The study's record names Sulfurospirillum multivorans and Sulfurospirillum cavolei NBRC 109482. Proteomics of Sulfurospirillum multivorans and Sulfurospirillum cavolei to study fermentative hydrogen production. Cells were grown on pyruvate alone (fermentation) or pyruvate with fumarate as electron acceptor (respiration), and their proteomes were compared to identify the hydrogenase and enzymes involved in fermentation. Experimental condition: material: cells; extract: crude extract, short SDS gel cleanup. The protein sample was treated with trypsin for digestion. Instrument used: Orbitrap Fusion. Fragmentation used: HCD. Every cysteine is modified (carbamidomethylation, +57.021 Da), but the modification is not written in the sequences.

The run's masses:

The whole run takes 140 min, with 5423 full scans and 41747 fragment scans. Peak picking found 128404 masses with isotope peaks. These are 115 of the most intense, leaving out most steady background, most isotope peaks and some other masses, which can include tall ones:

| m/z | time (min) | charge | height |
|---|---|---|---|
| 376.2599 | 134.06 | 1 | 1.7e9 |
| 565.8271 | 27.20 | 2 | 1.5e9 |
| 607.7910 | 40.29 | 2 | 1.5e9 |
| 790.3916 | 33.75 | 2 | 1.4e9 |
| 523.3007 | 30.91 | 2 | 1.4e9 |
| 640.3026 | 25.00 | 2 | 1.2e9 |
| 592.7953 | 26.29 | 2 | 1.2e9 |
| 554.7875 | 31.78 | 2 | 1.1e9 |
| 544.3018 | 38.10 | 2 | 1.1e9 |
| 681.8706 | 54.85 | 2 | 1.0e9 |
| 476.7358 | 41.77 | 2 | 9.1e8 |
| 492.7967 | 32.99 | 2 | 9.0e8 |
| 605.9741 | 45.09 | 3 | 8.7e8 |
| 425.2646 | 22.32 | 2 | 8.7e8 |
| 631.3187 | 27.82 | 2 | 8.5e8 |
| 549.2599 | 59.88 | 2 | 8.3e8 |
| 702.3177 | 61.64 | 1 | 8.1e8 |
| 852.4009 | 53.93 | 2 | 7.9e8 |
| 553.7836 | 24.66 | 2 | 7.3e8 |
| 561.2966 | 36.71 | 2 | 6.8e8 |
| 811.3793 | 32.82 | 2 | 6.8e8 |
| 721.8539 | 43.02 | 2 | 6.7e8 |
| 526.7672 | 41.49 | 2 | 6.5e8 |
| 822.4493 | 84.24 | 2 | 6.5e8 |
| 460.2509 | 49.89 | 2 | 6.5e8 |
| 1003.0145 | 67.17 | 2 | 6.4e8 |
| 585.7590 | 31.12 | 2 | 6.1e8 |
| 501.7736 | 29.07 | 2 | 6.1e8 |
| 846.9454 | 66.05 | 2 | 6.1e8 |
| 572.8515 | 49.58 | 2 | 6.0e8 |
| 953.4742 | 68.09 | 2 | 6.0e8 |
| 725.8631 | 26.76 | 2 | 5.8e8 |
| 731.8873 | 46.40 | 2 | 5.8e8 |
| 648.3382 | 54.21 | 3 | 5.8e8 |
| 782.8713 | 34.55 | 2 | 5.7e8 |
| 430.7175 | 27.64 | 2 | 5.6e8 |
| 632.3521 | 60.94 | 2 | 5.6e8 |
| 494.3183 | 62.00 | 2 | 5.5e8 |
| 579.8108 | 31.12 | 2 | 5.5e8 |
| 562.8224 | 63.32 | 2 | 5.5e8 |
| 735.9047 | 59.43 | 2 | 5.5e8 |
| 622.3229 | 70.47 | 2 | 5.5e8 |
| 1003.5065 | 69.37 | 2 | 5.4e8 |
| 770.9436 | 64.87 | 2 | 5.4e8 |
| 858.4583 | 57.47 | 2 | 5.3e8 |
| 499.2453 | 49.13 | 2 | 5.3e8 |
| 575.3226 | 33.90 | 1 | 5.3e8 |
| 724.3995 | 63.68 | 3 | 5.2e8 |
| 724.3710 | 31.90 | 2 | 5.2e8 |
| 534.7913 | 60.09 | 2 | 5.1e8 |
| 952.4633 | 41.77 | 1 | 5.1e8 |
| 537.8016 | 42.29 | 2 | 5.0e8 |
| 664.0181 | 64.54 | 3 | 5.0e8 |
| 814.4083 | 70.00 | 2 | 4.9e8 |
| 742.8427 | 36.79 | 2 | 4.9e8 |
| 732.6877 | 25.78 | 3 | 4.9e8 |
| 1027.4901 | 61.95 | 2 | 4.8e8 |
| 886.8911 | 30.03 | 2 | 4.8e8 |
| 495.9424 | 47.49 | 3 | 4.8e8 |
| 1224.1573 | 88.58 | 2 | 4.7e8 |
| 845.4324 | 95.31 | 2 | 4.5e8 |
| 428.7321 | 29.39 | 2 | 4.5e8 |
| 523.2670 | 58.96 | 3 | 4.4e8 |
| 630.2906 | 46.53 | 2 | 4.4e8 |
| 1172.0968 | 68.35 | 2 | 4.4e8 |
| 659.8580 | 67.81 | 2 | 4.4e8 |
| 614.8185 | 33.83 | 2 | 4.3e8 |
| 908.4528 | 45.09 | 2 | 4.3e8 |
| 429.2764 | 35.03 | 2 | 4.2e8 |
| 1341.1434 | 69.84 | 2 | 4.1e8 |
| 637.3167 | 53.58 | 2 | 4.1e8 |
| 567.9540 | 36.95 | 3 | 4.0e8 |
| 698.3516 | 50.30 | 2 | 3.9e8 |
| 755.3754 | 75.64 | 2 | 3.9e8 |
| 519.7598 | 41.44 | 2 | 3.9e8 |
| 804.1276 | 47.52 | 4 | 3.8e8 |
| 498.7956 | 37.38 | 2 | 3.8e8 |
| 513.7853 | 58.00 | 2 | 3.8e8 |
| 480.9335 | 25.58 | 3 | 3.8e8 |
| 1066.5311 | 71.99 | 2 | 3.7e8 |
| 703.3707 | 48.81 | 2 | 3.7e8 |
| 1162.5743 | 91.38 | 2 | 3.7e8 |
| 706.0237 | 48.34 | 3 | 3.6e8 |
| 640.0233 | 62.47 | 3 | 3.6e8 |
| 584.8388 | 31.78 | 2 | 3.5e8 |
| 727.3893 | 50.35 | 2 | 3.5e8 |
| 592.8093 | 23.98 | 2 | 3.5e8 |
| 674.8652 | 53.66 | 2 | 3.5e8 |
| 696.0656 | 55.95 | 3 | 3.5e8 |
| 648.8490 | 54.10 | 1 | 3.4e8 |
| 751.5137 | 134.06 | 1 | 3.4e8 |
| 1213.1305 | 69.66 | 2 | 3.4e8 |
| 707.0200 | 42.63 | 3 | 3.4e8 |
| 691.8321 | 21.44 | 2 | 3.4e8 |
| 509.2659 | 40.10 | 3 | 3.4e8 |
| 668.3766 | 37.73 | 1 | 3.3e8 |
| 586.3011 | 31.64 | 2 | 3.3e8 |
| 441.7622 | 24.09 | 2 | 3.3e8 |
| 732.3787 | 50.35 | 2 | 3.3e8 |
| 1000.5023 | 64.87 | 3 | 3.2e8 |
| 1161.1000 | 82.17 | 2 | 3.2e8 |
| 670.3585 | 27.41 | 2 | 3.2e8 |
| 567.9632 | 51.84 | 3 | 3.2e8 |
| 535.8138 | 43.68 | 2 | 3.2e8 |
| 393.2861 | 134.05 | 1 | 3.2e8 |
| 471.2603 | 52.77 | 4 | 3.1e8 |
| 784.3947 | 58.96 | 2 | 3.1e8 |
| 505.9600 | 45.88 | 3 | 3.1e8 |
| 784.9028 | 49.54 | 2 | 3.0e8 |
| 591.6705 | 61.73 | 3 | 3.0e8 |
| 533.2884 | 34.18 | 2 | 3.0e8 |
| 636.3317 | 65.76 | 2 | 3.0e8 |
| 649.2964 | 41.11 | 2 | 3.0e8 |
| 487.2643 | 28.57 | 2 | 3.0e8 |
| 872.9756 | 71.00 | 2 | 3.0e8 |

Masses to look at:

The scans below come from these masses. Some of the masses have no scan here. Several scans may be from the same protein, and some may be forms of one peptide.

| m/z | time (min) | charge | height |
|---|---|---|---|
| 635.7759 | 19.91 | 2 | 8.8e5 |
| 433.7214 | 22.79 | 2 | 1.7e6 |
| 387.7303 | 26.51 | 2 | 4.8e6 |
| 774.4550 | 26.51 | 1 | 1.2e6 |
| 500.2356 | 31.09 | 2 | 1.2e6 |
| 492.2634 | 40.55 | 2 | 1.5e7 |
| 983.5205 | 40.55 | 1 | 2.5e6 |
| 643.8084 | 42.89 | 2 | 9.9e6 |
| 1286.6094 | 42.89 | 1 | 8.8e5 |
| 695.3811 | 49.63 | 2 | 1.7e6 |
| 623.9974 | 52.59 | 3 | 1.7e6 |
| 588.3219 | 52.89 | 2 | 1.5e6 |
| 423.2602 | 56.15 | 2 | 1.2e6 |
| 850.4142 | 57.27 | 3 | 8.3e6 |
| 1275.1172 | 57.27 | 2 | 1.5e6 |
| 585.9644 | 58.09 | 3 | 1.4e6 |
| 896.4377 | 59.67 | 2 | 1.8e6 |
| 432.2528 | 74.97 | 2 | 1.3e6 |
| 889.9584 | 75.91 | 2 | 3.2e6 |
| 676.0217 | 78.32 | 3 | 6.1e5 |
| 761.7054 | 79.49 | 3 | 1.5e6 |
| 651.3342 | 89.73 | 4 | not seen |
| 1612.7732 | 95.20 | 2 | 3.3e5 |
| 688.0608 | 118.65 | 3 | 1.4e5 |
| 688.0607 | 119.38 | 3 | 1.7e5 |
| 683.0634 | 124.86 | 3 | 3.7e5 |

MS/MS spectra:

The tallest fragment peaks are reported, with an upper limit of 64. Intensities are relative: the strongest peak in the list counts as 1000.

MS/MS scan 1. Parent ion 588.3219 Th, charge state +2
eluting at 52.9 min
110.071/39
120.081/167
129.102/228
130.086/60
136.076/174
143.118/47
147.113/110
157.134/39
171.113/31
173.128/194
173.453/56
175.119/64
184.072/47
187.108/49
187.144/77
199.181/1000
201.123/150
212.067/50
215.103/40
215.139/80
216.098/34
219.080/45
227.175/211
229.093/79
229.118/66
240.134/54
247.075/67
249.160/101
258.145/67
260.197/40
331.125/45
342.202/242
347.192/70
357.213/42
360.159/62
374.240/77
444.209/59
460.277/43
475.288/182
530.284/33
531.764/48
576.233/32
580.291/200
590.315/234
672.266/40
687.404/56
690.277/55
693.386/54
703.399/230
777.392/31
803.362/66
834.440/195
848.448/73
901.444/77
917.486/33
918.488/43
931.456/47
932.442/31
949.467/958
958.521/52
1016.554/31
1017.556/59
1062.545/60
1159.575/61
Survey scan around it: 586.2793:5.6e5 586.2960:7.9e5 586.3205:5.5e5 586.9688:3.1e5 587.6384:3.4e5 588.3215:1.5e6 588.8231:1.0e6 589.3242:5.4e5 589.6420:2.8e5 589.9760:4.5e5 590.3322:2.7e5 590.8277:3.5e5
Candidate: LIDMIDTNIK
ID confidence: 0.99
Source protein: Type I restriction-modification system, restriction subunit R (SMUL_0930, A0AA86ALX8)
Peaks accounted for: 147.113 y1, 260.197 y2, 374.240 y3, 475.288 y4, 590.315 y5, 703.399 y6, 834.440 y7, 949.467 y8, 1062.545 y9, 227.175 b2, 342.202 b3, 129.102 y1-H2O, 130.086 y1-NH3, 357.213 y3-NH3, 931.456 y8-H2O, 932.442 y8-NH3, 199.181 a2, 201.123 int. ID-CO, 216.098 int. TN, 219.080 int. DM-CO, 229.118 int. ID, 247.075 int. DM, 331.125 int. DTN, 360.159 int. IDM, 444.209 int. IDTN

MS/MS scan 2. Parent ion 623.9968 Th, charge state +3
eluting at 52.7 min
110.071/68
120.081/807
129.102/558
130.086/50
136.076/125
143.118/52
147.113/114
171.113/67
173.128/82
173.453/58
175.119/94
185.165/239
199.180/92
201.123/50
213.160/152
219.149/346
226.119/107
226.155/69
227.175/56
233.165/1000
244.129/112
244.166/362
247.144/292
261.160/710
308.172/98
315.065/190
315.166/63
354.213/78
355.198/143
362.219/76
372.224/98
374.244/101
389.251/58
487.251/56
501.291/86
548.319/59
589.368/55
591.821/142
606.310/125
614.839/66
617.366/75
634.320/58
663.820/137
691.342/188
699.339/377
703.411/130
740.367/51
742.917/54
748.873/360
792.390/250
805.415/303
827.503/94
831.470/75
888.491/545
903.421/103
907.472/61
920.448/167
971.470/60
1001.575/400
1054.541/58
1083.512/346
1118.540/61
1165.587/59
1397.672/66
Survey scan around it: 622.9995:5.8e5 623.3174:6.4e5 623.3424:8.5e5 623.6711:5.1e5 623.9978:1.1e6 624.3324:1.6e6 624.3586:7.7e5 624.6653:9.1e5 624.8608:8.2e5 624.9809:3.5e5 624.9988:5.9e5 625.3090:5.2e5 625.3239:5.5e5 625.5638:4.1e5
Candidate: FLIVADKYQTGFDQPK
ID confidence: 0.99
Source protein: Type I restriction-modification system, restriction subunit R (SMUL_0930, A0AA86ALX8)
Peaks accounted for: 147.113 y1, 244.166 y2, 372.224 y3, 487.251 y4, 244.129 y4^2, 634.320 y5, 691.342 y6, 792.390 y7, 920.448 y8, 1083.512 y9, 606.310 y10^2, 663.820 y11^2, 1397.672 y12, 699.339 y12^2, 748.873 y13^2, 805.415 y14^2, 261.160 b2, 374.244 b3, 129.102 y1-H2O, 130.086 y1-NH3, 226.155 y2-H2O, 354.213 y3-H2O, 355.198 y3-NH3, 903.421 y8-NH3, 740.367 y13-NH3^2, 233.165 a2, 143.118 int. VA-CO, 171.113 int. VA, 185.165 int. IV-CO, 199.180 int. LI-CO, 213.160 int. IV, 226.119 int. QP, 227.175 int. LI, 315.166 int. ADK, 120.081 F immonium, 136.076 Y immonium
Likely also present: FVIGQNSITIR (2+, m/z 624.36): 175.119 y1, 247.144 b2, 389.251 y3, 589.368 y5, 703.411 y6, 831.470 y7, 888.491 y8, 1001.575 y9

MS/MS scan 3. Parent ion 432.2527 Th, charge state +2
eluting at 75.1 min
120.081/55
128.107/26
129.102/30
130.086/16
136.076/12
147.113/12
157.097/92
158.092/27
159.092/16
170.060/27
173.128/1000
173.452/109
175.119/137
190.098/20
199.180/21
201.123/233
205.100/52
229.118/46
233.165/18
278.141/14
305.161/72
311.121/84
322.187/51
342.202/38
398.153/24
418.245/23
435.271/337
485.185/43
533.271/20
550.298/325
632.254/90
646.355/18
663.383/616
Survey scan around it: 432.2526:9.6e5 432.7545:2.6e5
Candidate: SLLDLFR
ID confidence: 0.50
Not ruled out: SLLDIFR (0.50)
I/L variants: identical fragment masses.
Source protein: Type I restriction-modification system, restriction subunit R (SMUL_0930, A0AA86ALX8)
Peaks accounted for (top candidate): 175.119 y1, 322.187 y2, 435.271 y3, 550.298 y4, 663.383 y5, 201.123 b2, 158.092 y1-NH3, 305.161 y2-NH3, 418.245 y3-NH3, 533.271 y4-NH3, 646.355 y5-NH3, 173.128 a2, 229.118 int. LD, 342.202 int. LLD, 120.081 F immonium

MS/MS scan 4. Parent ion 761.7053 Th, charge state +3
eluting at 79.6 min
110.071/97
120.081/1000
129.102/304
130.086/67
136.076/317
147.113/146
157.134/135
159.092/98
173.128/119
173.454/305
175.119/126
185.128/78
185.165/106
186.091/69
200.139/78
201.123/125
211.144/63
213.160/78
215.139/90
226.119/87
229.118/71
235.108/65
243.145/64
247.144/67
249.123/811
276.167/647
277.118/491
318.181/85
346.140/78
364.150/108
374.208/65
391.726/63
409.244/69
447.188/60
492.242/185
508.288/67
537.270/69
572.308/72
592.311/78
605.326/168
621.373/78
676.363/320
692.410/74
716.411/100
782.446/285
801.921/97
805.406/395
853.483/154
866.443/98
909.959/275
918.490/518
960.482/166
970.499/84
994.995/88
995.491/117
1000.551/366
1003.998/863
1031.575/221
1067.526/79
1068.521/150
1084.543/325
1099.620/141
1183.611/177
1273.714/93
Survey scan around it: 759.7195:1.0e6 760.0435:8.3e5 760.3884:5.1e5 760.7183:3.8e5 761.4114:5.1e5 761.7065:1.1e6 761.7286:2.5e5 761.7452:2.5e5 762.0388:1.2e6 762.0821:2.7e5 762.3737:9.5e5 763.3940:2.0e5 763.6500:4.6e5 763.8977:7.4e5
Candidate: FESTSEDDVNKILEAITDTR
ID confidence: 0.99
Source protein: Type I restriction-modification system, restriction subunit R (SMUL_0930, A0AA86ALX8)
Peaks accounted for: 175.119 y1, 276.167 y2, 492.242 y4, 605.326 y5, 676.363 y6, 805.406 y7, 918.490 y8, 1031.575 y9, 1273.714 y11, 801.921 y14^2, 866.443 y15^2, 909.959 y16^2, 960.482 y17^2, 1003.998 y18^2, 1068.521 y19^2, 277.118 b2, 364.150 b3, 994.995 y18-H2O^2, 995.491 y18-NH3^2, 346.140 b3-H2O, 447.188 b4-H2O, 249.123 a2, 157.134 int. AI-CO, 185.128 int. AI, 215.139 int. IT, 243.145 int. NK, 120.081 F immonium

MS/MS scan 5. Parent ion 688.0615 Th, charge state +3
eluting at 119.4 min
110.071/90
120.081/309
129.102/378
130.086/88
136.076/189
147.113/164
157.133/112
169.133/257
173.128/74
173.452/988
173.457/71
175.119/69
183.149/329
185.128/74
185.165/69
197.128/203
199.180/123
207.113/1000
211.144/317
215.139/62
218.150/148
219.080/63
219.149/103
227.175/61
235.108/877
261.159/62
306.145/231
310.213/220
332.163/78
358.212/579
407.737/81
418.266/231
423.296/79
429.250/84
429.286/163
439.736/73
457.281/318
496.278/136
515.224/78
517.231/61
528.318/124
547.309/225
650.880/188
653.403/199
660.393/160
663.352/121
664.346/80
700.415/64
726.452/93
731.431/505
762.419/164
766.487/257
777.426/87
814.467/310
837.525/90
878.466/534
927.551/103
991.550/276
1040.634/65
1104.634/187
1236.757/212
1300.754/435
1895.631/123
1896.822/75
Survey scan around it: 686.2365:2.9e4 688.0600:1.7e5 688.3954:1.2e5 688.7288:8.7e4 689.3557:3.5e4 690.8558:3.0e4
Candidate: SFAPIFVPVLLM(ox)AIESIAK
ID confidence: 0.99
Source protein: D-glycerate transporter (SMUL_0617, A0AA86E1M0)
Peaks accounted for: 147.113 y1, 218.150 y2, 418.266 y4, 547.309 y5, 660.393 y6, 731.431 y7, 878.466 y8, 439.736 y8^2, 991.550 y9, 496.278 y9^2, 1104.634 y10, 1300.754 y12, 650.880 y12^2, 700.415 y13^2, 235.108 b2, 306.145 b3, 663.352 b6, 762.419 b7, 129.102 y1-H2O, 130.086 y1-NH3, 814.467 y8-CH4SO, 407.737 y8-CH4SO^2, 927.551 y9-CH4SO, 1040.634 y10-CH4SO, 1236.757 y12-CH4SO, 207.113 a2, 157.133 int. AI-CO, 169.133 int. VP-CO, 183.149 int. PI-CO, 185.128 int. AI, 197.128 int. VP, 199.180 int. LL-CO, 211.144 int. PI, 219.080 int. M(ox)A, 227.175 int. LL, 261.159 int. IF, 310.213 int. PVL, 332.163 int. LM(ox)A, 358.212 int. PIF, 423.296 int. PVLL, 429.250 int. FAPI, 457.281 int. PIFV, 653.403 int. PIFVPV, 120.081 F immonium

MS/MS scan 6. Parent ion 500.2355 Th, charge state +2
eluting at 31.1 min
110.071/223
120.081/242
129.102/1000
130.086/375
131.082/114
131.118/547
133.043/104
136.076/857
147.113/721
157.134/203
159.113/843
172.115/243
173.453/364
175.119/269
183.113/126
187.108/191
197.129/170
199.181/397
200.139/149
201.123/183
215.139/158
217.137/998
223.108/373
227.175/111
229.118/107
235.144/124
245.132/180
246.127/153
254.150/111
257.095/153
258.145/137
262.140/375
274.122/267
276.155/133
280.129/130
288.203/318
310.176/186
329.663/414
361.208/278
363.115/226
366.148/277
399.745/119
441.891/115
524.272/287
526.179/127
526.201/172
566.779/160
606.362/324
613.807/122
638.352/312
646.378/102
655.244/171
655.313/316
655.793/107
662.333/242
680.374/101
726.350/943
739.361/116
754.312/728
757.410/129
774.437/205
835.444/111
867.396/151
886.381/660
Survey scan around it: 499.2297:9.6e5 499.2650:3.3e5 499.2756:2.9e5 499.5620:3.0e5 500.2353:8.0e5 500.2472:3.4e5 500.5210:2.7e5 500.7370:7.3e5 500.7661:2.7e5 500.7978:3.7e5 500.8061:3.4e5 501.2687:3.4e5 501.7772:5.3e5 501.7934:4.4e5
Candidate: LCAMYVDK
ID confidence: 0.99
Source protein: Type I restriction-modification system, restriction subunit R (SMUL_0930, A0AA86ALX8)
Peaks accounted for: 147.113 y1, 262.140 y2, 361.208 y3, 524.272 y4, 655.313 y5, 726.350 y6, 886.381 y7, 274.122 b2, 129.102 y1-H2O, 130.086 y1-NH3, 246.127 a2, 363.115 int. CAM, 366.148 int. AMY, 526.179 int. CAMY, 133.043 C(cam) immonium, 136.076 Y immonium

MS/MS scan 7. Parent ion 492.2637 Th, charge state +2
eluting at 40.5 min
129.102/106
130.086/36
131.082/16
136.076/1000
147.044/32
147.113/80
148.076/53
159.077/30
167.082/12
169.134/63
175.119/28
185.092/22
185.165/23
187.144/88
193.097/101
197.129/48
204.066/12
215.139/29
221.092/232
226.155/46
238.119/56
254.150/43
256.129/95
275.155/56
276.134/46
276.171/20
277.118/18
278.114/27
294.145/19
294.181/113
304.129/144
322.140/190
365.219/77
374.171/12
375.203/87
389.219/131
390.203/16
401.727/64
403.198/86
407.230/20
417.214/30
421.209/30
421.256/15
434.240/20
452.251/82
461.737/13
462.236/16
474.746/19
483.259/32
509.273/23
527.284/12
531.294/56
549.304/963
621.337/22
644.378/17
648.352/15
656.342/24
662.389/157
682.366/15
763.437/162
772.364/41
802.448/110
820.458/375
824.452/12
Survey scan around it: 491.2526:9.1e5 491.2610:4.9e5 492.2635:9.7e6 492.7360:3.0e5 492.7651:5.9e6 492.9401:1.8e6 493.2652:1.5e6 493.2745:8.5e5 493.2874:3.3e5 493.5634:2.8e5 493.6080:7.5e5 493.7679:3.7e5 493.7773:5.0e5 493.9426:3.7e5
Candidate: YGTLPSAFK
ID confidence: 0.99
Source protein: D-glycerate transporter (SMUL_0617, A0AA86E1M0)
Peaks accounted for: 147.113 y1, 294.181 y2, 365.219 y3, 452.251 y4, 549.304 y5, 275.155 y5^2, 662.389 y6, 763.437 y7, 820.458 y8, 221.092 b2, 322.140 b3, 129.102 y1-H2O, 130.086 y1-NH3, 276.171 y2-H2O, 434.240 y4-H2O, 531.294 y5-H2O, 644.378 y6-H2O, 802.448 y8-H2O, 401.727 y8-H2O^2, 304.129 b3-H2O, 417.214 b4-H2O, 193.097 a2, 294.145 a3, 483.259 precursor-H2O^2, 131.082 int. GT-CO, 159.077 int. GT, 167.082 int. PS-H2O, 185.092 int. PS, 187.144 int. TL-CO, 197.129 int. TL-H2O, 215.139 int. TL, 238.119 int. PSA-H2O, 256.129 int. PSA, 403.198 int. PSAF, 136.076 Y immonium

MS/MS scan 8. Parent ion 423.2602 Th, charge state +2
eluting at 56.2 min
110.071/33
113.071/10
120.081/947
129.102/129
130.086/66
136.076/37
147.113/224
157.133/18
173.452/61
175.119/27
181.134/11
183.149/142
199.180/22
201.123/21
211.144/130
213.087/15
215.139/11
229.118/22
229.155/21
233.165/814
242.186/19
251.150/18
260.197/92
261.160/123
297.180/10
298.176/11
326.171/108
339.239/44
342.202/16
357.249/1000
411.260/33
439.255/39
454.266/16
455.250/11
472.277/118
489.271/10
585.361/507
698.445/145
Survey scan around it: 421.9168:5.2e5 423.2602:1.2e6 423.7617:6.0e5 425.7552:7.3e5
Candidate: FILDPLK
ID confidence: 0.99
Source protein: Type I restriction-modification system, restriction subunit R (SMUL_0930, A0AA86ALX8)
Peaks accounted for: 147.113 y1, 260.197 y2, 357.249 y3, 472.277 y4, 585.361 y5, 698.445 y6, 261.160 b2, 489.271 b4, 129.102 y1-H2O, 130.086 y1-NH3, 242.186 y2-H2O, 339.239 y3-H2O, 454.266 y4-H2O, 455.250 y4-NH3, 233.165 a2, 183.149 int. PL-CO, 201.123 int. LD-CO, 211.144 int. PL, 213.087 int. DP, 229.118 int. LD, 326.171 int. LDP, 342.202 int. ILD, 439.255 int. ILDP, 120.081 F immonium

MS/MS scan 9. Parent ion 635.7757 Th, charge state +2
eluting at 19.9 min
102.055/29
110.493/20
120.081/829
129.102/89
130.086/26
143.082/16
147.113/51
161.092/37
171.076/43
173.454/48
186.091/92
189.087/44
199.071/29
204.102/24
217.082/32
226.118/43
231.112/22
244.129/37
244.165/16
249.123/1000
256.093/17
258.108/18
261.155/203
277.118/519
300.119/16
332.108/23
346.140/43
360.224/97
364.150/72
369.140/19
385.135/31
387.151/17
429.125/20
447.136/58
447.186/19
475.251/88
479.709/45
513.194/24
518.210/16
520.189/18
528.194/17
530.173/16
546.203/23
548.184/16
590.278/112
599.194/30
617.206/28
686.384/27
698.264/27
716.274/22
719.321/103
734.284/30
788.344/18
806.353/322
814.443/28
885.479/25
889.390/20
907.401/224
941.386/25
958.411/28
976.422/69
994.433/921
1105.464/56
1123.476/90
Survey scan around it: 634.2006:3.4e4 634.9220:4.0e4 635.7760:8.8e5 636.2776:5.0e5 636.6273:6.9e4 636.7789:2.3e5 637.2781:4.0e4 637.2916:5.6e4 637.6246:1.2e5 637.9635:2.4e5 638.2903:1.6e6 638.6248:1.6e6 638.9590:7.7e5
Against scan 4, this peptide measures about 1012.56 Da lighter. The peaks in common include scan 4's b2 and b3. Shifted by that mass: scan 4's y11 to 261.155 (y2 here).
Candidate: FESTSEDDVNK
ID confidence: 0.99
Source protein: Type I restriction-modification system, restriction subunit R (SMUL_0930, A0AA86ALX8)
Peaks accounted for: 147.113 y1, 261.155 y2, 360.224 y3, 475.251 y4, 590.278 y5, 719.321 y6, 806.353 y7, 907.401 y8, 994.433 y9, 1123.476 y10, 277.118 b2, 364.150 b3, 129.102 y1-H2O, 130.086 y1-NH3, 244.129 y2-NH3, 788.344 y7-H2O, 889.390 y8-H2O, 976.422 y9-H2O, 1105.464 y10-H2O, 346.140 b3-H2O, 447.186 b4-H2O, 249.123 a2, 161.092 int. ST-CO, 171.076 int. ST-H2O, 189.087 int. ST, 199.071 int. ES-H2O, 217.082 int. ES, 332.108 int. SED, 447.136 int. SEDD, 102.055 E immonium, 120.081 F immonium

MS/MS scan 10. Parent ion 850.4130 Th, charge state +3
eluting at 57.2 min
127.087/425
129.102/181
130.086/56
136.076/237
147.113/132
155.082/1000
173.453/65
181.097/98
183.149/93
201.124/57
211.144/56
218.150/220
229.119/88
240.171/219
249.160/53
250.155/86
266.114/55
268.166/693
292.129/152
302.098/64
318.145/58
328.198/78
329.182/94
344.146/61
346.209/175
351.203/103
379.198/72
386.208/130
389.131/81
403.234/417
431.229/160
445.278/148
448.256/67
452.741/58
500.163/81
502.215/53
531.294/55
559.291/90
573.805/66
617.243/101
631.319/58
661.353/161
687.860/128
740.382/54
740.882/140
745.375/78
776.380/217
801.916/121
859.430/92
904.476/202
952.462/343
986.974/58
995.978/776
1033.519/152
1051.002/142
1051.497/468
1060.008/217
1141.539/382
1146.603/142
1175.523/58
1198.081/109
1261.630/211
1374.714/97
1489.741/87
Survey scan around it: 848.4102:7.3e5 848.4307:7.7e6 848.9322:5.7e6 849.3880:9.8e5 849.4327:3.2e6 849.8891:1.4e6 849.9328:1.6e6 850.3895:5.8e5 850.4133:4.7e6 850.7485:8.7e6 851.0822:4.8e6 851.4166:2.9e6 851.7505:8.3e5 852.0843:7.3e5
Candidate: GPLYQSGEDLDIDLEKDSEVQAK
ID confidence: 0.99
Source protein: D-glycerate transporter (SMUL_0617, A0AA86E1M0)
Peaks accounted for: 147.113 y1, 218.150 y2, 346.209 y3, 445.278 y4, 661.353 y6, 776.380 y7, 904.476 y8, 452.741 y8^2, 1033.519 y9, 1146.603 y10, 573.805 y10^2, 1261.630 y11, 631.319 y11^2, 1374.714 y12, 687.860 y12^2, 1489.741 y13, 745.375 y13^2, 801.916 y14^2, 859.430 y15^2, 952.462 y17^2, 995.978 y18^2, 1060.008 y19^2, 1141.539 y20^2, 1198.081 y21^2, 155.082 b2, 268.166 b3, 431.229 b4, 559.291 b5, 1175.523 b11, 129.102 y1-H2O, 130.086 y1-NH3, 201.124 y2-NH3, 328.198 y3-H2O, 329.182 y3-NH3, 986.974 y18-H2O^2, 1051.002 y19-H2O^2, 1051.497 y19-NH3^2, 250.155 b3-H2O, 127.087 a2, 240.171 a3, 403.234 a4, 531.294 a5, 183.149 int. PL-CO, 211.144 int. PL, 229.119 int. DL, 292.129 int. YQ, 302.098 int. GED, 344.146 int. DLD, 389.131 int. SGED, 136.076 Y immonium

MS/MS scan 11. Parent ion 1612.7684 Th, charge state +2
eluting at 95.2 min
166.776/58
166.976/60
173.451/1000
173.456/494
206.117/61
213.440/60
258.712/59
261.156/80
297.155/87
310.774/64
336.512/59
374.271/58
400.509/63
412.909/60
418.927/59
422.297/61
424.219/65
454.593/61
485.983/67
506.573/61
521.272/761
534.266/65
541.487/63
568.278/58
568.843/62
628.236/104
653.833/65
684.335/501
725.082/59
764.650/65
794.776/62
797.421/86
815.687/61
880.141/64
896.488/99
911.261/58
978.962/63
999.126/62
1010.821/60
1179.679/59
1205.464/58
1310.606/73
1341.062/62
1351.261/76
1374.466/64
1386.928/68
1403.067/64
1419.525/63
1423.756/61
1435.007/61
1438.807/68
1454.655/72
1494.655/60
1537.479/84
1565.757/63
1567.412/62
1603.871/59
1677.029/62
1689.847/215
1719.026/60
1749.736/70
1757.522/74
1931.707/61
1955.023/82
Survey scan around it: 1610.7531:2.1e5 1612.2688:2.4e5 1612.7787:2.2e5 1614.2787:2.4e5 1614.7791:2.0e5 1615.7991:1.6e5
Candidate: no confident match

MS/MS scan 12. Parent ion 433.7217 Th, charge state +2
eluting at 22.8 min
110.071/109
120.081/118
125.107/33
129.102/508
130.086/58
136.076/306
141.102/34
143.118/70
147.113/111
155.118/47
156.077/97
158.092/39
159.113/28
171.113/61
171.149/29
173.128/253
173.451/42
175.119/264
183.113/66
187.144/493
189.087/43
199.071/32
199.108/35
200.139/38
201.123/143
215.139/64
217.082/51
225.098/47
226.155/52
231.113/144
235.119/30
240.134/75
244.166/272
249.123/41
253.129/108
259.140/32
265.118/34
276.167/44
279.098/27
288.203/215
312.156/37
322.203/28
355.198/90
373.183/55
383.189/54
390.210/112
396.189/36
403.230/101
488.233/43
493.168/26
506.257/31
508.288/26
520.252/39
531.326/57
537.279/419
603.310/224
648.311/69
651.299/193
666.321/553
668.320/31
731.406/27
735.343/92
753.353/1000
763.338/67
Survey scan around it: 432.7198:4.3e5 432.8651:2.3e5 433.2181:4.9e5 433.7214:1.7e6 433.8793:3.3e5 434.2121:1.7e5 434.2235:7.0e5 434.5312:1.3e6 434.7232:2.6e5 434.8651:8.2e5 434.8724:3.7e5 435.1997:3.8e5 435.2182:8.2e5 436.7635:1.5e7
Candidate: LSEFNTR
ID confidence: 0.99
Source protein: Type I restriction-modification system, restriction subunit R (SMUL_0930, A0AA86ALX8)
Peaks accounted for: 175.119 y1, 276.167 y2, 390.210 y3, 537.279 y4, 666.321 y5, 753.353 y6, 201.123 b2, 158.092 y1-NH3, 259.140 y2-NH3, 373.183 y3-NH3, 520.252 y4-NH3, 648.311 y5-H2O, 735.343 y6-H2O, 183.113 b2-H2O, 312.156 b3-H2O, 173.128 a2, 189.087 int. SE-CO, 199.071 int. SE-H2O, 217.082 int. SE, 120.081 F immonium

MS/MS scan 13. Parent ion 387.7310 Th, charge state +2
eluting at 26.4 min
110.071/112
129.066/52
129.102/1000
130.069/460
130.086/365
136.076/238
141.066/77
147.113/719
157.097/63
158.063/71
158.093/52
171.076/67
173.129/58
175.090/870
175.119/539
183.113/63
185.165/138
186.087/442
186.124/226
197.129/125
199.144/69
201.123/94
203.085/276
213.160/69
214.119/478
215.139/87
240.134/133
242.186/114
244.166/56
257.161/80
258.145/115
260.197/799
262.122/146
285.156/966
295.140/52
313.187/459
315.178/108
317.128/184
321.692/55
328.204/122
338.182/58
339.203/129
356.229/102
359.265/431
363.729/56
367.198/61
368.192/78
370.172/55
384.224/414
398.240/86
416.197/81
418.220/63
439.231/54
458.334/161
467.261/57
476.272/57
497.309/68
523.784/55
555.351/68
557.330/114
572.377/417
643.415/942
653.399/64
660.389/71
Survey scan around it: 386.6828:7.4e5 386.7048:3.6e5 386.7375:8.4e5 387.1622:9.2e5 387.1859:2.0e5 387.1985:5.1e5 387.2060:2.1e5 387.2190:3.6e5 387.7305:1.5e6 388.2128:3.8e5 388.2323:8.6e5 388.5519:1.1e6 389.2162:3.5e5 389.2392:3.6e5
Candidate: MANVVLK
ID confidence: 0.99
Source protein: D-glycerate transporter (SMUL_0617, A0AA86E1M0)
Peaks accounted for: 147.113 y1, 260.197 y2, 359.265 y3, 458.334 y4, 572.377 y5, 643.415 y6, 203.085 b2, 317.128 b3, 416.197 b4, 129.102 y1-H2O, 130.086 y1-NH3, 242.186 y2-H2O, 555.351 y5-NH3, 175.090 a2, 285.156 int. ANV, 313.187 int. NVV, 384.224 int. ANVV

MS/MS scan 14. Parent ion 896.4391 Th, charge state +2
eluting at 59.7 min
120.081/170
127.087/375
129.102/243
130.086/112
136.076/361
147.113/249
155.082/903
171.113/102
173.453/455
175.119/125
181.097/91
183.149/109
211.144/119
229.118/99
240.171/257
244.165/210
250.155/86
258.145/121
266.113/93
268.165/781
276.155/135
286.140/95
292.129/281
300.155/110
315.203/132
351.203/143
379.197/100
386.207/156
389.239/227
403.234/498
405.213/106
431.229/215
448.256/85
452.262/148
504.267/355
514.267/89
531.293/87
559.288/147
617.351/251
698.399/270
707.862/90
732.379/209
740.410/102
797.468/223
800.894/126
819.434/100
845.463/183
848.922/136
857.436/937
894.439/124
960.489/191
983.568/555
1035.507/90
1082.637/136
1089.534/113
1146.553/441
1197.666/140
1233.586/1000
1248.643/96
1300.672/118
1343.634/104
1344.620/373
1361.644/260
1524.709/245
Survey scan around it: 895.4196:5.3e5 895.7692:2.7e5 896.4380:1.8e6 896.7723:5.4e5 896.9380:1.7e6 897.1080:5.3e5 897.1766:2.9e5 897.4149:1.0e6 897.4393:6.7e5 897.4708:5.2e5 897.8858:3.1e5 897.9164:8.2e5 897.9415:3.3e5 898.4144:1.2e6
Compared with scan 10, this peptide measures about 757.35 Da lighter. Shared peaks include that scan's b2, b3, b4, b5 and y1. Shifted by that mass: that scan's y10 to 389.239 (y3 here), y11 to 504.267 (y4 here), y12 to 617.351 (y5 here), y13 to 732.379 (y6 here).
Candidate: GPLYQSGEDLDIDLEK
ID confidence: 0.99
Source protein: D-glycerate transporter (SMUL_0617, A0AA86E1M0)
Peaks accounted for: 147.113 y1, 276.155 y2, 389.239 y3, 504.267 y4, 617.351 y5, 732.379 y6, 845.463 y7, 960.489 y8, 1089.534 y9, 1146.553 y10, 1233.586 y11, 1361.644 y12, 1524.709 y13, 155.082 b2, 268.165 b3, 431.229 b4, 559.288 b5, 129.102 y1-H2O, 130.086 y1-NH3, 258.145 y2-H2O, 1343.634 y12-H2O, 1344.620 y12-NH3, 250.155 b3-H2O, 127.087 a2, 240.171 a3, 403.234 a4, 531.293 a5, 183.149 int. PL-CO, 211.144 int. PL, 229.118 int. DL, 292.129 int. YQ, 405.213 int. LYQ, 136.076 Y immonium

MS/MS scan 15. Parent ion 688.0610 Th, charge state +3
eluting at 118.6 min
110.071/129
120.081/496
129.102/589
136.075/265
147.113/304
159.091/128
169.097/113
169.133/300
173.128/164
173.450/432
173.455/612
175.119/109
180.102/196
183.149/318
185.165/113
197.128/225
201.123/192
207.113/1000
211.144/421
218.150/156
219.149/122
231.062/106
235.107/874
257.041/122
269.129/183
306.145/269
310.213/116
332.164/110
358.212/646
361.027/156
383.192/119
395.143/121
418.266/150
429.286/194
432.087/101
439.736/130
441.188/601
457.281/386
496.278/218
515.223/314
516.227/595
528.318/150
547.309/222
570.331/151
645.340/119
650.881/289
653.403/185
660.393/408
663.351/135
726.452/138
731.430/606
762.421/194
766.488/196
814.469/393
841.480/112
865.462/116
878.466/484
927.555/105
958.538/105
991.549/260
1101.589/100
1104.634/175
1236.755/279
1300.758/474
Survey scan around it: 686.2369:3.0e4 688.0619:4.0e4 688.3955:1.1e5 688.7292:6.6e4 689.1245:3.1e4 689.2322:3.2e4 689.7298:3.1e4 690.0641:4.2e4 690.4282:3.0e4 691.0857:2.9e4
The same precursor as scan 5. Recurring here: scan 5's y7, y8, y8^2, y9, y9^2, y10, y12 and y12^2.
Candidate: SFAPIFVPVLLM(ox)AIESIAK
ID confidence: 0.99
Source protein: D-glycerate transporter (SMUL_0617, A0AA86E1M0)
Peaks accounted for: 147.113 y1, 218.150 y2, 418.266 y4, 547.309 y5, 660.393 y6, 731.430 y7, 878.466 y8, 439.736 y8^2, 991.549 y9, 496.278 y9^2, 1104.634 y10, 1300.758 y12, 650.881 y12^2, 235.107 b2, 306.145 b3, 663.351 b6, 762.421 b7, 958.538 b9, 129.102 y1-H2O, 201.123 y2-NH3, 814.469 y8-CH4SO, 927.555 y9-CH4SO, 1236.755 y12-CH4SO, 645.340 b6-H2O, 207.113 a2, 169.097 int. AP, 169.133 int. VP-CO, 183.149 int. PI-CO, 197.128 int. VP, 211.144 int. PI, 310.213 int. PVL, 332.164 int. LM(ox)A, 358.212 int. PIF, 457.281 int. PIFV, 570.331 int. PVLLM(ox), 653.403 int. PIFVPV, 120.081 F immonium

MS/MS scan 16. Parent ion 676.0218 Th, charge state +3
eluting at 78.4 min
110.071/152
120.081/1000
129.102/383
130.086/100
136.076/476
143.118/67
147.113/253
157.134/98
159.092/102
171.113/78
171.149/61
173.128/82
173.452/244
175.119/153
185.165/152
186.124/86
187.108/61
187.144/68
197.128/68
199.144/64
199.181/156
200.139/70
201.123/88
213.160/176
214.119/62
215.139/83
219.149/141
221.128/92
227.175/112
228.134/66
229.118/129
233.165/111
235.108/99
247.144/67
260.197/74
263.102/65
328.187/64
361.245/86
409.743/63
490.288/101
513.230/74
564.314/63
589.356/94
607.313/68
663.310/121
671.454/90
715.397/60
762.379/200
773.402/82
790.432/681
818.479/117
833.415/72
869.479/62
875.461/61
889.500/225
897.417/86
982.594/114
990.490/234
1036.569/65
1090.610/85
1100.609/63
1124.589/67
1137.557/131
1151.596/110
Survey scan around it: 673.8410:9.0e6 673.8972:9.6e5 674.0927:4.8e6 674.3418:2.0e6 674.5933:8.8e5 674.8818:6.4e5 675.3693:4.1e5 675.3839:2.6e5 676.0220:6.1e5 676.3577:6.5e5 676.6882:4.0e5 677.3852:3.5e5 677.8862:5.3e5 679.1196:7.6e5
Candidate: GKDNTFVLDFVNSVETIK
ID confidence: 0.99
Source protein: Type I restriction-modification system, restriction subunit R (SMUL_0930, A0AA86ALX8)
Peaks accounted for: 147.113 y1, 260.197 y2, 361.245 y3, 490.288 y4, 589.356 y5, 790.432 y7, 889.500 y8, 1036.569 y9, 1151.596 y10, 186.124 b2, 663.310 b6, 762.379 b7, 875.461 b8, 990.490 b9, 1137.557 b10, 833.415 b15^2, 129.102 y1-H2O, 130.086 y1-NH3, 773.402 y7-NH3, 185.165 int. VL-CO, 187.108 int. SV, 187.144 int. TI-CO, 197.128 int. TI-H2O, 201.123 int. LD-CO, 213.160 int. VL, 214.119 int. VN, 215.139 int. TI, 219.149 int. FV-CO, 229.118 int. LD, 235.108 int. DF-CO, 247.144 int. FV, 263.102 int. DF, 328.187 int. VLD, 120.081 F immonium

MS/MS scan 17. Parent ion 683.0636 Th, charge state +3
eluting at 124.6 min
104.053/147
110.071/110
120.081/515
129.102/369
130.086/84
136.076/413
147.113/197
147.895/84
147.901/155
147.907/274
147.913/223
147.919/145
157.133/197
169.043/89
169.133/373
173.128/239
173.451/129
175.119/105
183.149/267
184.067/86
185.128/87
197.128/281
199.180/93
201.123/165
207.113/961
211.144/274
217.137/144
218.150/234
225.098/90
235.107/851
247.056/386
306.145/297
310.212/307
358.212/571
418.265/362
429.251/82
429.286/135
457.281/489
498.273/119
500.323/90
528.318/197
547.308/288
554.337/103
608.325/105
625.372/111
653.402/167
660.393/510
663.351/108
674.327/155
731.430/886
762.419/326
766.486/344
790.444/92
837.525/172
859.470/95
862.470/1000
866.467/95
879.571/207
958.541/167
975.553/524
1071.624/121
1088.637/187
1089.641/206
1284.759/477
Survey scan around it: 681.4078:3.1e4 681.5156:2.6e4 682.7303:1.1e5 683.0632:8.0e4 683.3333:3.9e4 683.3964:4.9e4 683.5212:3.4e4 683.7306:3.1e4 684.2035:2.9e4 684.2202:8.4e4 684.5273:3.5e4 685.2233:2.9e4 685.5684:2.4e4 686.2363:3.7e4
Candidate: SFAPIFVPVLLMAIESIAK as its M+1 isotope
ID confidence: 0.99
Source protein: D-glycerate transporter (SMUL_0617, A0AA86E1M0)
Peaks accounted for: 147.113 y1, 218.150 y2, 418.265 y4, 547.308 y5, 660.393 y6, 731.430 y7, 862.470 y8, 975.553 y9, 1088.637 y10, 1284.759 y12, 235.107 b2, 306.145 b3, 663.351 b6, 762.419 b7, 859.470 b8, 958.541 b9, 1071.624 b10, 129.102 y1-H2O, 130.086 y1-NH3, 201.123 y2-NH3, 498.273 b5-H2O, 207.113 a2, 157.133 int. AI-CO, 169.133 int. VP-CO, 183.149 int. PI-CO, 185.128 int. AI, 197.128 int. VP, 211.144 int. PI, 310.212 int. PVL, 358.212 int. PIF, 429.251 int. FAPI, 457.281 int. PIFV, 554.337 int. PIFVP, 625.372 int. PVLLMA, 653.402 int. PIFVPV, 104.053 M immonium, 120.081 F immonium, 1089.641 y10 isotope

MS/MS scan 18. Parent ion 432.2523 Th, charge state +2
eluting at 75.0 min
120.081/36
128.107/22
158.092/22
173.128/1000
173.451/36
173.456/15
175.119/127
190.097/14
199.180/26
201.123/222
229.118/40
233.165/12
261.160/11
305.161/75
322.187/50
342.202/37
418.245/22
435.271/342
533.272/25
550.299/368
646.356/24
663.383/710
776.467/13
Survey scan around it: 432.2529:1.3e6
Candidate: SLLDLFR
ID confidence: 0.50
Not ruled out: SLLDIFR (0.50)
I/L variants: identical fragment masses.
Source protein: Type I restriction-modification system, restriction subunit R (SMUL_0930, A0AA86ALX8)
Peaks accounted for (top candidate): 175.119 y1, 322.187 y2, 435.271 y3, 550.299 y4, 663.383 y5, 776.467 y6, 201.123 b2, 158.092 y1-NH3, 305.161 y2-NH3, 418.245 y3-NH3, 533.272 y4-NH3, 646.356 y5-NH3, 173.128 a2, 229.118 int. LD, 233.165 int. LF-CO, 261.160 int. LF, 342.202 int. LLD, 120.081 F immonium

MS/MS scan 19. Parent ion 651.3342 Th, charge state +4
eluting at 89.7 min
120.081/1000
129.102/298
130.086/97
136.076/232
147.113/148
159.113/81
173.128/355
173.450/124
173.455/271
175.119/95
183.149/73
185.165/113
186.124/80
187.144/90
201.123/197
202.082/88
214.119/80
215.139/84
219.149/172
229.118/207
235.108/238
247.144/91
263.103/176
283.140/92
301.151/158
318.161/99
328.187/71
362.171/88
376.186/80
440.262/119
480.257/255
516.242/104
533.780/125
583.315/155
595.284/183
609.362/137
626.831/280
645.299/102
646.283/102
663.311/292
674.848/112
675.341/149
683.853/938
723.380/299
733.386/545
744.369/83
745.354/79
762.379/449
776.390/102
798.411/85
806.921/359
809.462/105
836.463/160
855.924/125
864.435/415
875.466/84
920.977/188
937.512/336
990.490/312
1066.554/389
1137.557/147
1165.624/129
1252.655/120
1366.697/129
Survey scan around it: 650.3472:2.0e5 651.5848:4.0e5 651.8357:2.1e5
Compared with scan 16, this peptide measures about 576.26 Da heavier. The peaks in common include scan 16's b2, b6, b7, b8, b9 and b10. Shifted by that mass: scan 16's y1 to 723.380 (y6 here), y2 to 836.463 (y7 here), y3 to 937.512 (y8 here), y4 to 1066.554 (y9 here), y5 to 1165.624 (y10 here).
Candidate: GKDNTFVLDFVNSVETIKDSFAR
ID confidence: 0.99
Source protein: Type I restriction-modification system, restriction subunit R (SMUL_0930, A0AA86ALX8)
Peaks accounted for: 175.119 y1, 480.257 y4, 595.284 y5, 723.380 y6, 836.463 y7, 937.512 y8, 1066.554 y9, 533.780 y9^2, 1165.624 y10, 583.315 y10^2, 1252.655 y11, 626.831 y11^2, 1366.697 y12, 683.853 y12^2, 733.386 y13^2, 806.921 y14^2, 864.435 y15^2, 920.977 y16^2, 186.124 b2, 301.151 b3, 516.242 b5, 663.311 b6, 762.379 b7, 875.466 b8, 990.490 b9, 1137.557 b10, 674.848 y12-H2O^2, 675.341 y12-NH3^2, 798.411 y14-NH3^2, 855.924 y15-NH3^2, 283.140 b3-H2O, 645.299 b6-H2O, 646.283 b6-NH3, 744.369 b7-H2O, 745.354 b7-NH3, 187.144 int. TI-CO, 201.123 int. LD-CO, 202.082 int. NS, 214.119 int. VN, 215.139 int. TI, 219.149 int. FV-CO, 229.118 int. LD, 235.108 int. SF, 247.144 int. FV, 263.103 int. DF, 328.187 int. VLD, 362.171 int. DFV, 376.186 int. LDF, 120.081 F immonium

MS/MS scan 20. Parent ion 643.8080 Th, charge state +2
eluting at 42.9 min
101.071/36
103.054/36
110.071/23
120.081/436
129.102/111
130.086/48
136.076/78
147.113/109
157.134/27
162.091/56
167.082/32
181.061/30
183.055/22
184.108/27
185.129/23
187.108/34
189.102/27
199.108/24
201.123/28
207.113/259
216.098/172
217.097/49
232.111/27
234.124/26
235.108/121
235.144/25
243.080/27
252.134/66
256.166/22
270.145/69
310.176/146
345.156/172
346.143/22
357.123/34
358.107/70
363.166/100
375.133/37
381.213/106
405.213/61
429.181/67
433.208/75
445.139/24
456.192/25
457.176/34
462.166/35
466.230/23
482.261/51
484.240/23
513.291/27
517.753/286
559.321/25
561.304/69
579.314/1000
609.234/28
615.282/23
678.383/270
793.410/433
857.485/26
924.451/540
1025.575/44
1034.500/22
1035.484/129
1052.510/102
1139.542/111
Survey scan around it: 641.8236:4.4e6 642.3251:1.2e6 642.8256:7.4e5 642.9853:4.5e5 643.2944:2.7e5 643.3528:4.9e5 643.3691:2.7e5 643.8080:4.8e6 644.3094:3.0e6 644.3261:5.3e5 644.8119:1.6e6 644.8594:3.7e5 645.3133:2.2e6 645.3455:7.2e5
Candidate: FSQMDVPTAYK
ID confidence: 0.99
Source protein: D-glycerate transporter (SMUL_0617, A0AA86E1M0)
Peaks accounted for: 147.113 y1, 310.176 y2, 381.213 y3, 482.261 y4, 579.314 y5, 678.383 y6, 793.410 y7, 924.451 y8, 1052.510 y9, 1139.542 y10, 235.108 b2, 363.166 b3, 609.234 b5, 129.102 y1-H2O, 130.086 y1-NH3, 561.304 y5-H2O, 1034.500 y9-H2O, 1035.484 y9-NH3, 517.753 y9-H2O^2, 217.097 b2-H2O, 345.156 b3-H2O, 346.143 b3-NH3, 207.113 a2, 199.108 int. PT, 216.098 int. SQ, 252.134 int. PTA-H2O, 270.145 int. PTA, 375.133 int. QMD, 433.208 int. PTAY, 462.166 int. SQMD, 101.071 Q immonium, 120.081 F immonium, 136.076 Y immonium

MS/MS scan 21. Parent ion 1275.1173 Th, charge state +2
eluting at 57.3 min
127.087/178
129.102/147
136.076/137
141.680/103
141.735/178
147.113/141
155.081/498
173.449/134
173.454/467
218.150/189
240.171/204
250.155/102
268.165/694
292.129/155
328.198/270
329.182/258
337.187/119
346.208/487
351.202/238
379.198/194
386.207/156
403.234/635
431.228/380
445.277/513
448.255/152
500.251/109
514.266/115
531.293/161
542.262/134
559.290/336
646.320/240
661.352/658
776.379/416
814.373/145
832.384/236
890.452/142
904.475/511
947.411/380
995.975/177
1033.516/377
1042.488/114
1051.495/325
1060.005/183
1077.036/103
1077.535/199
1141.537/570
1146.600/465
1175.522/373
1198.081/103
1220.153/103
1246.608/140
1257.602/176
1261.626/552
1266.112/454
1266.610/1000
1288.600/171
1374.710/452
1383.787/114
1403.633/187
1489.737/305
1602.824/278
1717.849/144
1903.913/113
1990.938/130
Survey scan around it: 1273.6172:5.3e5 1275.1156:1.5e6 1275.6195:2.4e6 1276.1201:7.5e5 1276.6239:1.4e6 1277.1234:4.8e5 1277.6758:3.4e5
The same neutral mass as scan 10, in a different charge state and at about the same time. Shared peaks include scan 10's y10, y11, y12, y13, y18^2, y19^2, y20^2 and y21^2.
Candidate: GPLYQSGEDLDIDLEKDSEVQAK
ID confidence: 0.99
Source protein: D-glycerate transporter (SMUL_0617, A0AA86E1M0)
Peaks accounted for: 147.113 y1, 218.150 y2, 346.208 y3, 445.277 y4, 661.352 y6, 776.379 y7, 904.475 y8, 1033.516 y9, 1146.600 y10, 1261.626 y11, 1374.710 y12, 1489.737 y13, 1602.824 y14, 1717.849 y15, 1903.913 y17, 1990.938 y18, 995.975 y18^2, 1060.005 y19^2, 1141.537 y20^2, 1198.081 y21^2, 1246.608 y22^2, 155.081 b2, 268.165 b3, 431.228 b4, 559.290 b5, 646.320 b6, 832.384 b8, 947.411 b9, 1175.522 b11, 1288.600 b12, 1403.633 b13, 129.102 y1-H2O, 328.198 y3-H2O, 329.182 y3-NH3, 1051.495 y19-NH3^2, 250.155 b3-H2O, 542.262 b5-NH3, 814.373 b8-H2O, 1042.488 b10-H2O, 127.087 a2, 240.171 a3, 403.234 a4, 531.293 a5, 1266.112 precursor-H2O^2, 1266.610 precursor-NH3^2, 292.129 int. YQ, 136.076 Y immonium

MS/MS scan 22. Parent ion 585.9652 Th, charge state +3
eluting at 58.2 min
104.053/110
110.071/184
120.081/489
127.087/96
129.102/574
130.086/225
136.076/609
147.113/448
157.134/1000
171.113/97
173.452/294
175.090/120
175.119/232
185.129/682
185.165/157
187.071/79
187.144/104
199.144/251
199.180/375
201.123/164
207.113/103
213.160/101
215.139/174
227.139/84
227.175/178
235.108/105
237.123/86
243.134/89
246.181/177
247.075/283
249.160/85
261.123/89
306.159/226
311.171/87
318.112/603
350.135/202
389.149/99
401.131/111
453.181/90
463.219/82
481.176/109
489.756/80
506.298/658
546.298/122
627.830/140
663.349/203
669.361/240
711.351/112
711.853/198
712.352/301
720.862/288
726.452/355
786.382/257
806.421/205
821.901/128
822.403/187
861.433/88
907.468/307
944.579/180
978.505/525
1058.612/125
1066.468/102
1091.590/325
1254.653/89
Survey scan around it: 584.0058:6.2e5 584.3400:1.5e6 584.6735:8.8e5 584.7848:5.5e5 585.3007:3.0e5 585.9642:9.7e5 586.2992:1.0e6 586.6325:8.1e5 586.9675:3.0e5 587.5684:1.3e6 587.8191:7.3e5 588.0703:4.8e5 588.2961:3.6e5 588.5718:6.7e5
Candidate: LAMDAYLATHYPYVK
ID confidence: 0.99
Source protein: Type I restriction-modification system, restriction subunit R (SMUL_0930, A0AA86ALX8)
Peaks accounted for: 147.113 y1, 246.181 y2, 506.298 y4, 669.361 y5, 806.421 y6, 907.468 y7, 978.505 y8, 489.756 y8^2, 1091.590 y9, 546.298 y9^2, 1254.653 y10, 627.830 y10^2, 663.349 y11^2, 720.862 y12^2, 786.382 y13^2, 821.901 y14^2, 185.129 b2, 129.102 y1-H2O, 130.086 y1-NH3, 711.853 y12-H2O^2, 712.352 y12-NH3^2, 157.134 a2, 187.071 int. DA, 207.113 int. AY-CO, 235.108 int. AY, 247.075 int. MD, 261.123 int. YP, 318.112 int. AMD, 350.135 int. DAY, 389.149 int. AMDA, 463.219 int. DAYL, 481.176 int. MDAY, 104.053 M immonium, 110.071 H immonium, 136.076 Y immonium, 822.403 y14^2 isotope

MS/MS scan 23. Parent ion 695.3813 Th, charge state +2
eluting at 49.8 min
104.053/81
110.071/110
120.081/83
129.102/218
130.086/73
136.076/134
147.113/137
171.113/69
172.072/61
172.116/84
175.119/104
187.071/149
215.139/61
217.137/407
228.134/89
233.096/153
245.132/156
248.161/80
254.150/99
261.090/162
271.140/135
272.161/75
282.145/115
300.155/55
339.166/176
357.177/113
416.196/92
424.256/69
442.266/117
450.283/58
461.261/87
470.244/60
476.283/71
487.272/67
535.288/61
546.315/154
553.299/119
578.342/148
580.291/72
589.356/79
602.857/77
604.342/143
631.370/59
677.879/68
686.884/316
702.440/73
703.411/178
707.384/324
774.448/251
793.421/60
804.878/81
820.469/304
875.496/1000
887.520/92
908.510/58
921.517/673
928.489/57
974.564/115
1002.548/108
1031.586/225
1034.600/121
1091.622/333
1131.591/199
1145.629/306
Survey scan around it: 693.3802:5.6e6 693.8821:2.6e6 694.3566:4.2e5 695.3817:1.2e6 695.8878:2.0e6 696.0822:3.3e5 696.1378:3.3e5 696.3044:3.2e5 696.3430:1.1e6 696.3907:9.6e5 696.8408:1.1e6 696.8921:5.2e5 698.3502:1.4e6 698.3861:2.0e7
Candidate: MLNGVTAVQTLSR
ID confidence: 0.99
Source protein: Type I restriction-modification system, restriction subunit R (SMUL_0930, A0AA86ALX8)
Peaks accounted for: 175.119 y1, 476.283 y4, 604.342 y5, 703.411 y6, 774.448 y7, 875.496 y8, 974.564 y9, 1031.586 y10, 1145.629 y11, 245.132 b2, 416.196 b4, 217.137 a2, 254.150 int. VTA-H2O, 271.140 int. NGV, 272.161 int. VTA, 442.266 int. VQTL, 104.053 M immonium
Likely also present: MEEDGQIDLLTK (2+, m/z 696.34): 147.113 y1, 248.161 y2, 261.090 b2, 589.356 y5, 702.440 y6, 887.520 y8, 1002.548 y9, 1131.591 y10

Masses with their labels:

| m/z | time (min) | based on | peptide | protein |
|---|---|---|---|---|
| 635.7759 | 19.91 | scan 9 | FESTSEDDVNK | Type I restriction-modification system, restriction subunit R (A0AA86ALX8) |
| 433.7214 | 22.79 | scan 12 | LSEFNTR | Type I restriction-modification system, restriction subunit R (A0AA86ALX8) |
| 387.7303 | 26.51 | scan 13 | MANVVLK | D-glycerate transporter (A0AA86E1M0) |
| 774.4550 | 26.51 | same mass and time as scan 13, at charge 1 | MANVVLK | D-glycerate transporter (A0AA86E1M0) |
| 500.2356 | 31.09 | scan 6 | LCAMYVDK | Type I restriction-modification system, restriction subunit R (A0AA86ALX8) |
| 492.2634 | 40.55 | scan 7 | YGTLPSAFK | D-glycerate transporter (A0AA86E1M0) |
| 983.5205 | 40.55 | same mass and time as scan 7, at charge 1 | YGTLPSAFK | D-glycerate transporter (A0AA86E1M0) |
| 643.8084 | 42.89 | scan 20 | FSQMDVPTAYK | D-glycerate transporter (A0AA86E1M0) |
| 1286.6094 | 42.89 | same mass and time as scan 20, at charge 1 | FSQMDVPTAYK | D-glycerate transporter (A0AA86E1M0) |
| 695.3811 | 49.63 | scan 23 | MLNGVTAVQTLSR | Type I restriction-modification system, restriction subunit R (A0AA86ALX8) |
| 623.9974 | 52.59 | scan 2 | FLIVADKYQTGFDQPK | Type I restriction-modification system, restriction subunit R (A0AA86ALX8) |
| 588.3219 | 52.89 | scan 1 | LIDMIDTNIK | Type I restriction-modification system, restriction subunit R (A0AA86ALX8) |
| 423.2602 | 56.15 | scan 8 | FILDPLK | Type I restriction-modification system, restriction subunit R (A0AA86ALX8) |
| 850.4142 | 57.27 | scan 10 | GPLYQSGEDLDIDLEKDSEVQAK | D-glycerate transporter (A0AA86E1M0) |
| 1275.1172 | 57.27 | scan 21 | GPLYQSGEDLDIDLEKDSEVQAK | D-glycerate transporter (A0AA86E1M0) |
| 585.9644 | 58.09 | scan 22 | LAMDAYLATHYPYVK | Type I restriction-modification system, restriction subunit R (A0AA86ALX8) |
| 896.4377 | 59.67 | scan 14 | GPLYQSGEDLDIDLEK | D-glycerate transporter (A0AA86E1M0) |
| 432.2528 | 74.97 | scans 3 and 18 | SLLDLFR (I or L uncertain) | Type I restriction-modification system, restriction subunit R (A0AA86ALX8) |
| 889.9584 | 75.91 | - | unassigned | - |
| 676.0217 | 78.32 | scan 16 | GKDNTFVLDFVNSVETIK | Type I restriction-modification system, restriction subunit R (A0AA86ALX8) |
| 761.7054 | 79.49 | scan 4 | FESTSEDDVNKILEAITDTR | Type I restriction-modification system, restriction subunit R (A0AA86ALX8) |
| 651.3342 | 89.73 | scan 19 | GKDNTFVLDFVNSVETIKDSFAR | Type I restriction-modification system, restriction subunit R (A0AA86ALX8) |
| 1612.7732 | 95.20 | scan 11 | unassigned | - |
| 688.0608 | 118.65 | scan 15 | SFAPIFVPVLLM(ox)AIESIAK | D-glycerate transporter (A0AA86E1M0) |
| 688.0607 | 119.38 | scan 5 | SFAPIFVPVLLM(ox)AIESIAK | D-glycerate transporter (A0AA86E1M0) |
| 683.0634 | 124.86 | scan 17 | SFAPIFVPVLLMAIESIAK as its M+1 isotope | D-glycerate transporter (A0AA86E1M0) |

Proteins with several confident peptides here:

- Scans 1, 2, 3, 4, 6, 8, 9, 12, 16, 18, 19, 22 and 23: 12 peptides of Type I restriction-modification system, restriction subunit R (SMUL_0930, A0AA86ALX8). These scans cover residues 68-77, 180-186, 245-251, 441-460, 504-510, 591-605, 646-682 and 689-711 of its 989 residues.
- Scans 5, 7, 10, 13, 14, 15, 17, 20 and 21: 6 peptides of D-glycerate transporter (SMUL_0617, A0AA86E1M0). These scans cover residues 84-90, 198-248 and 411-421 of its 446 residues.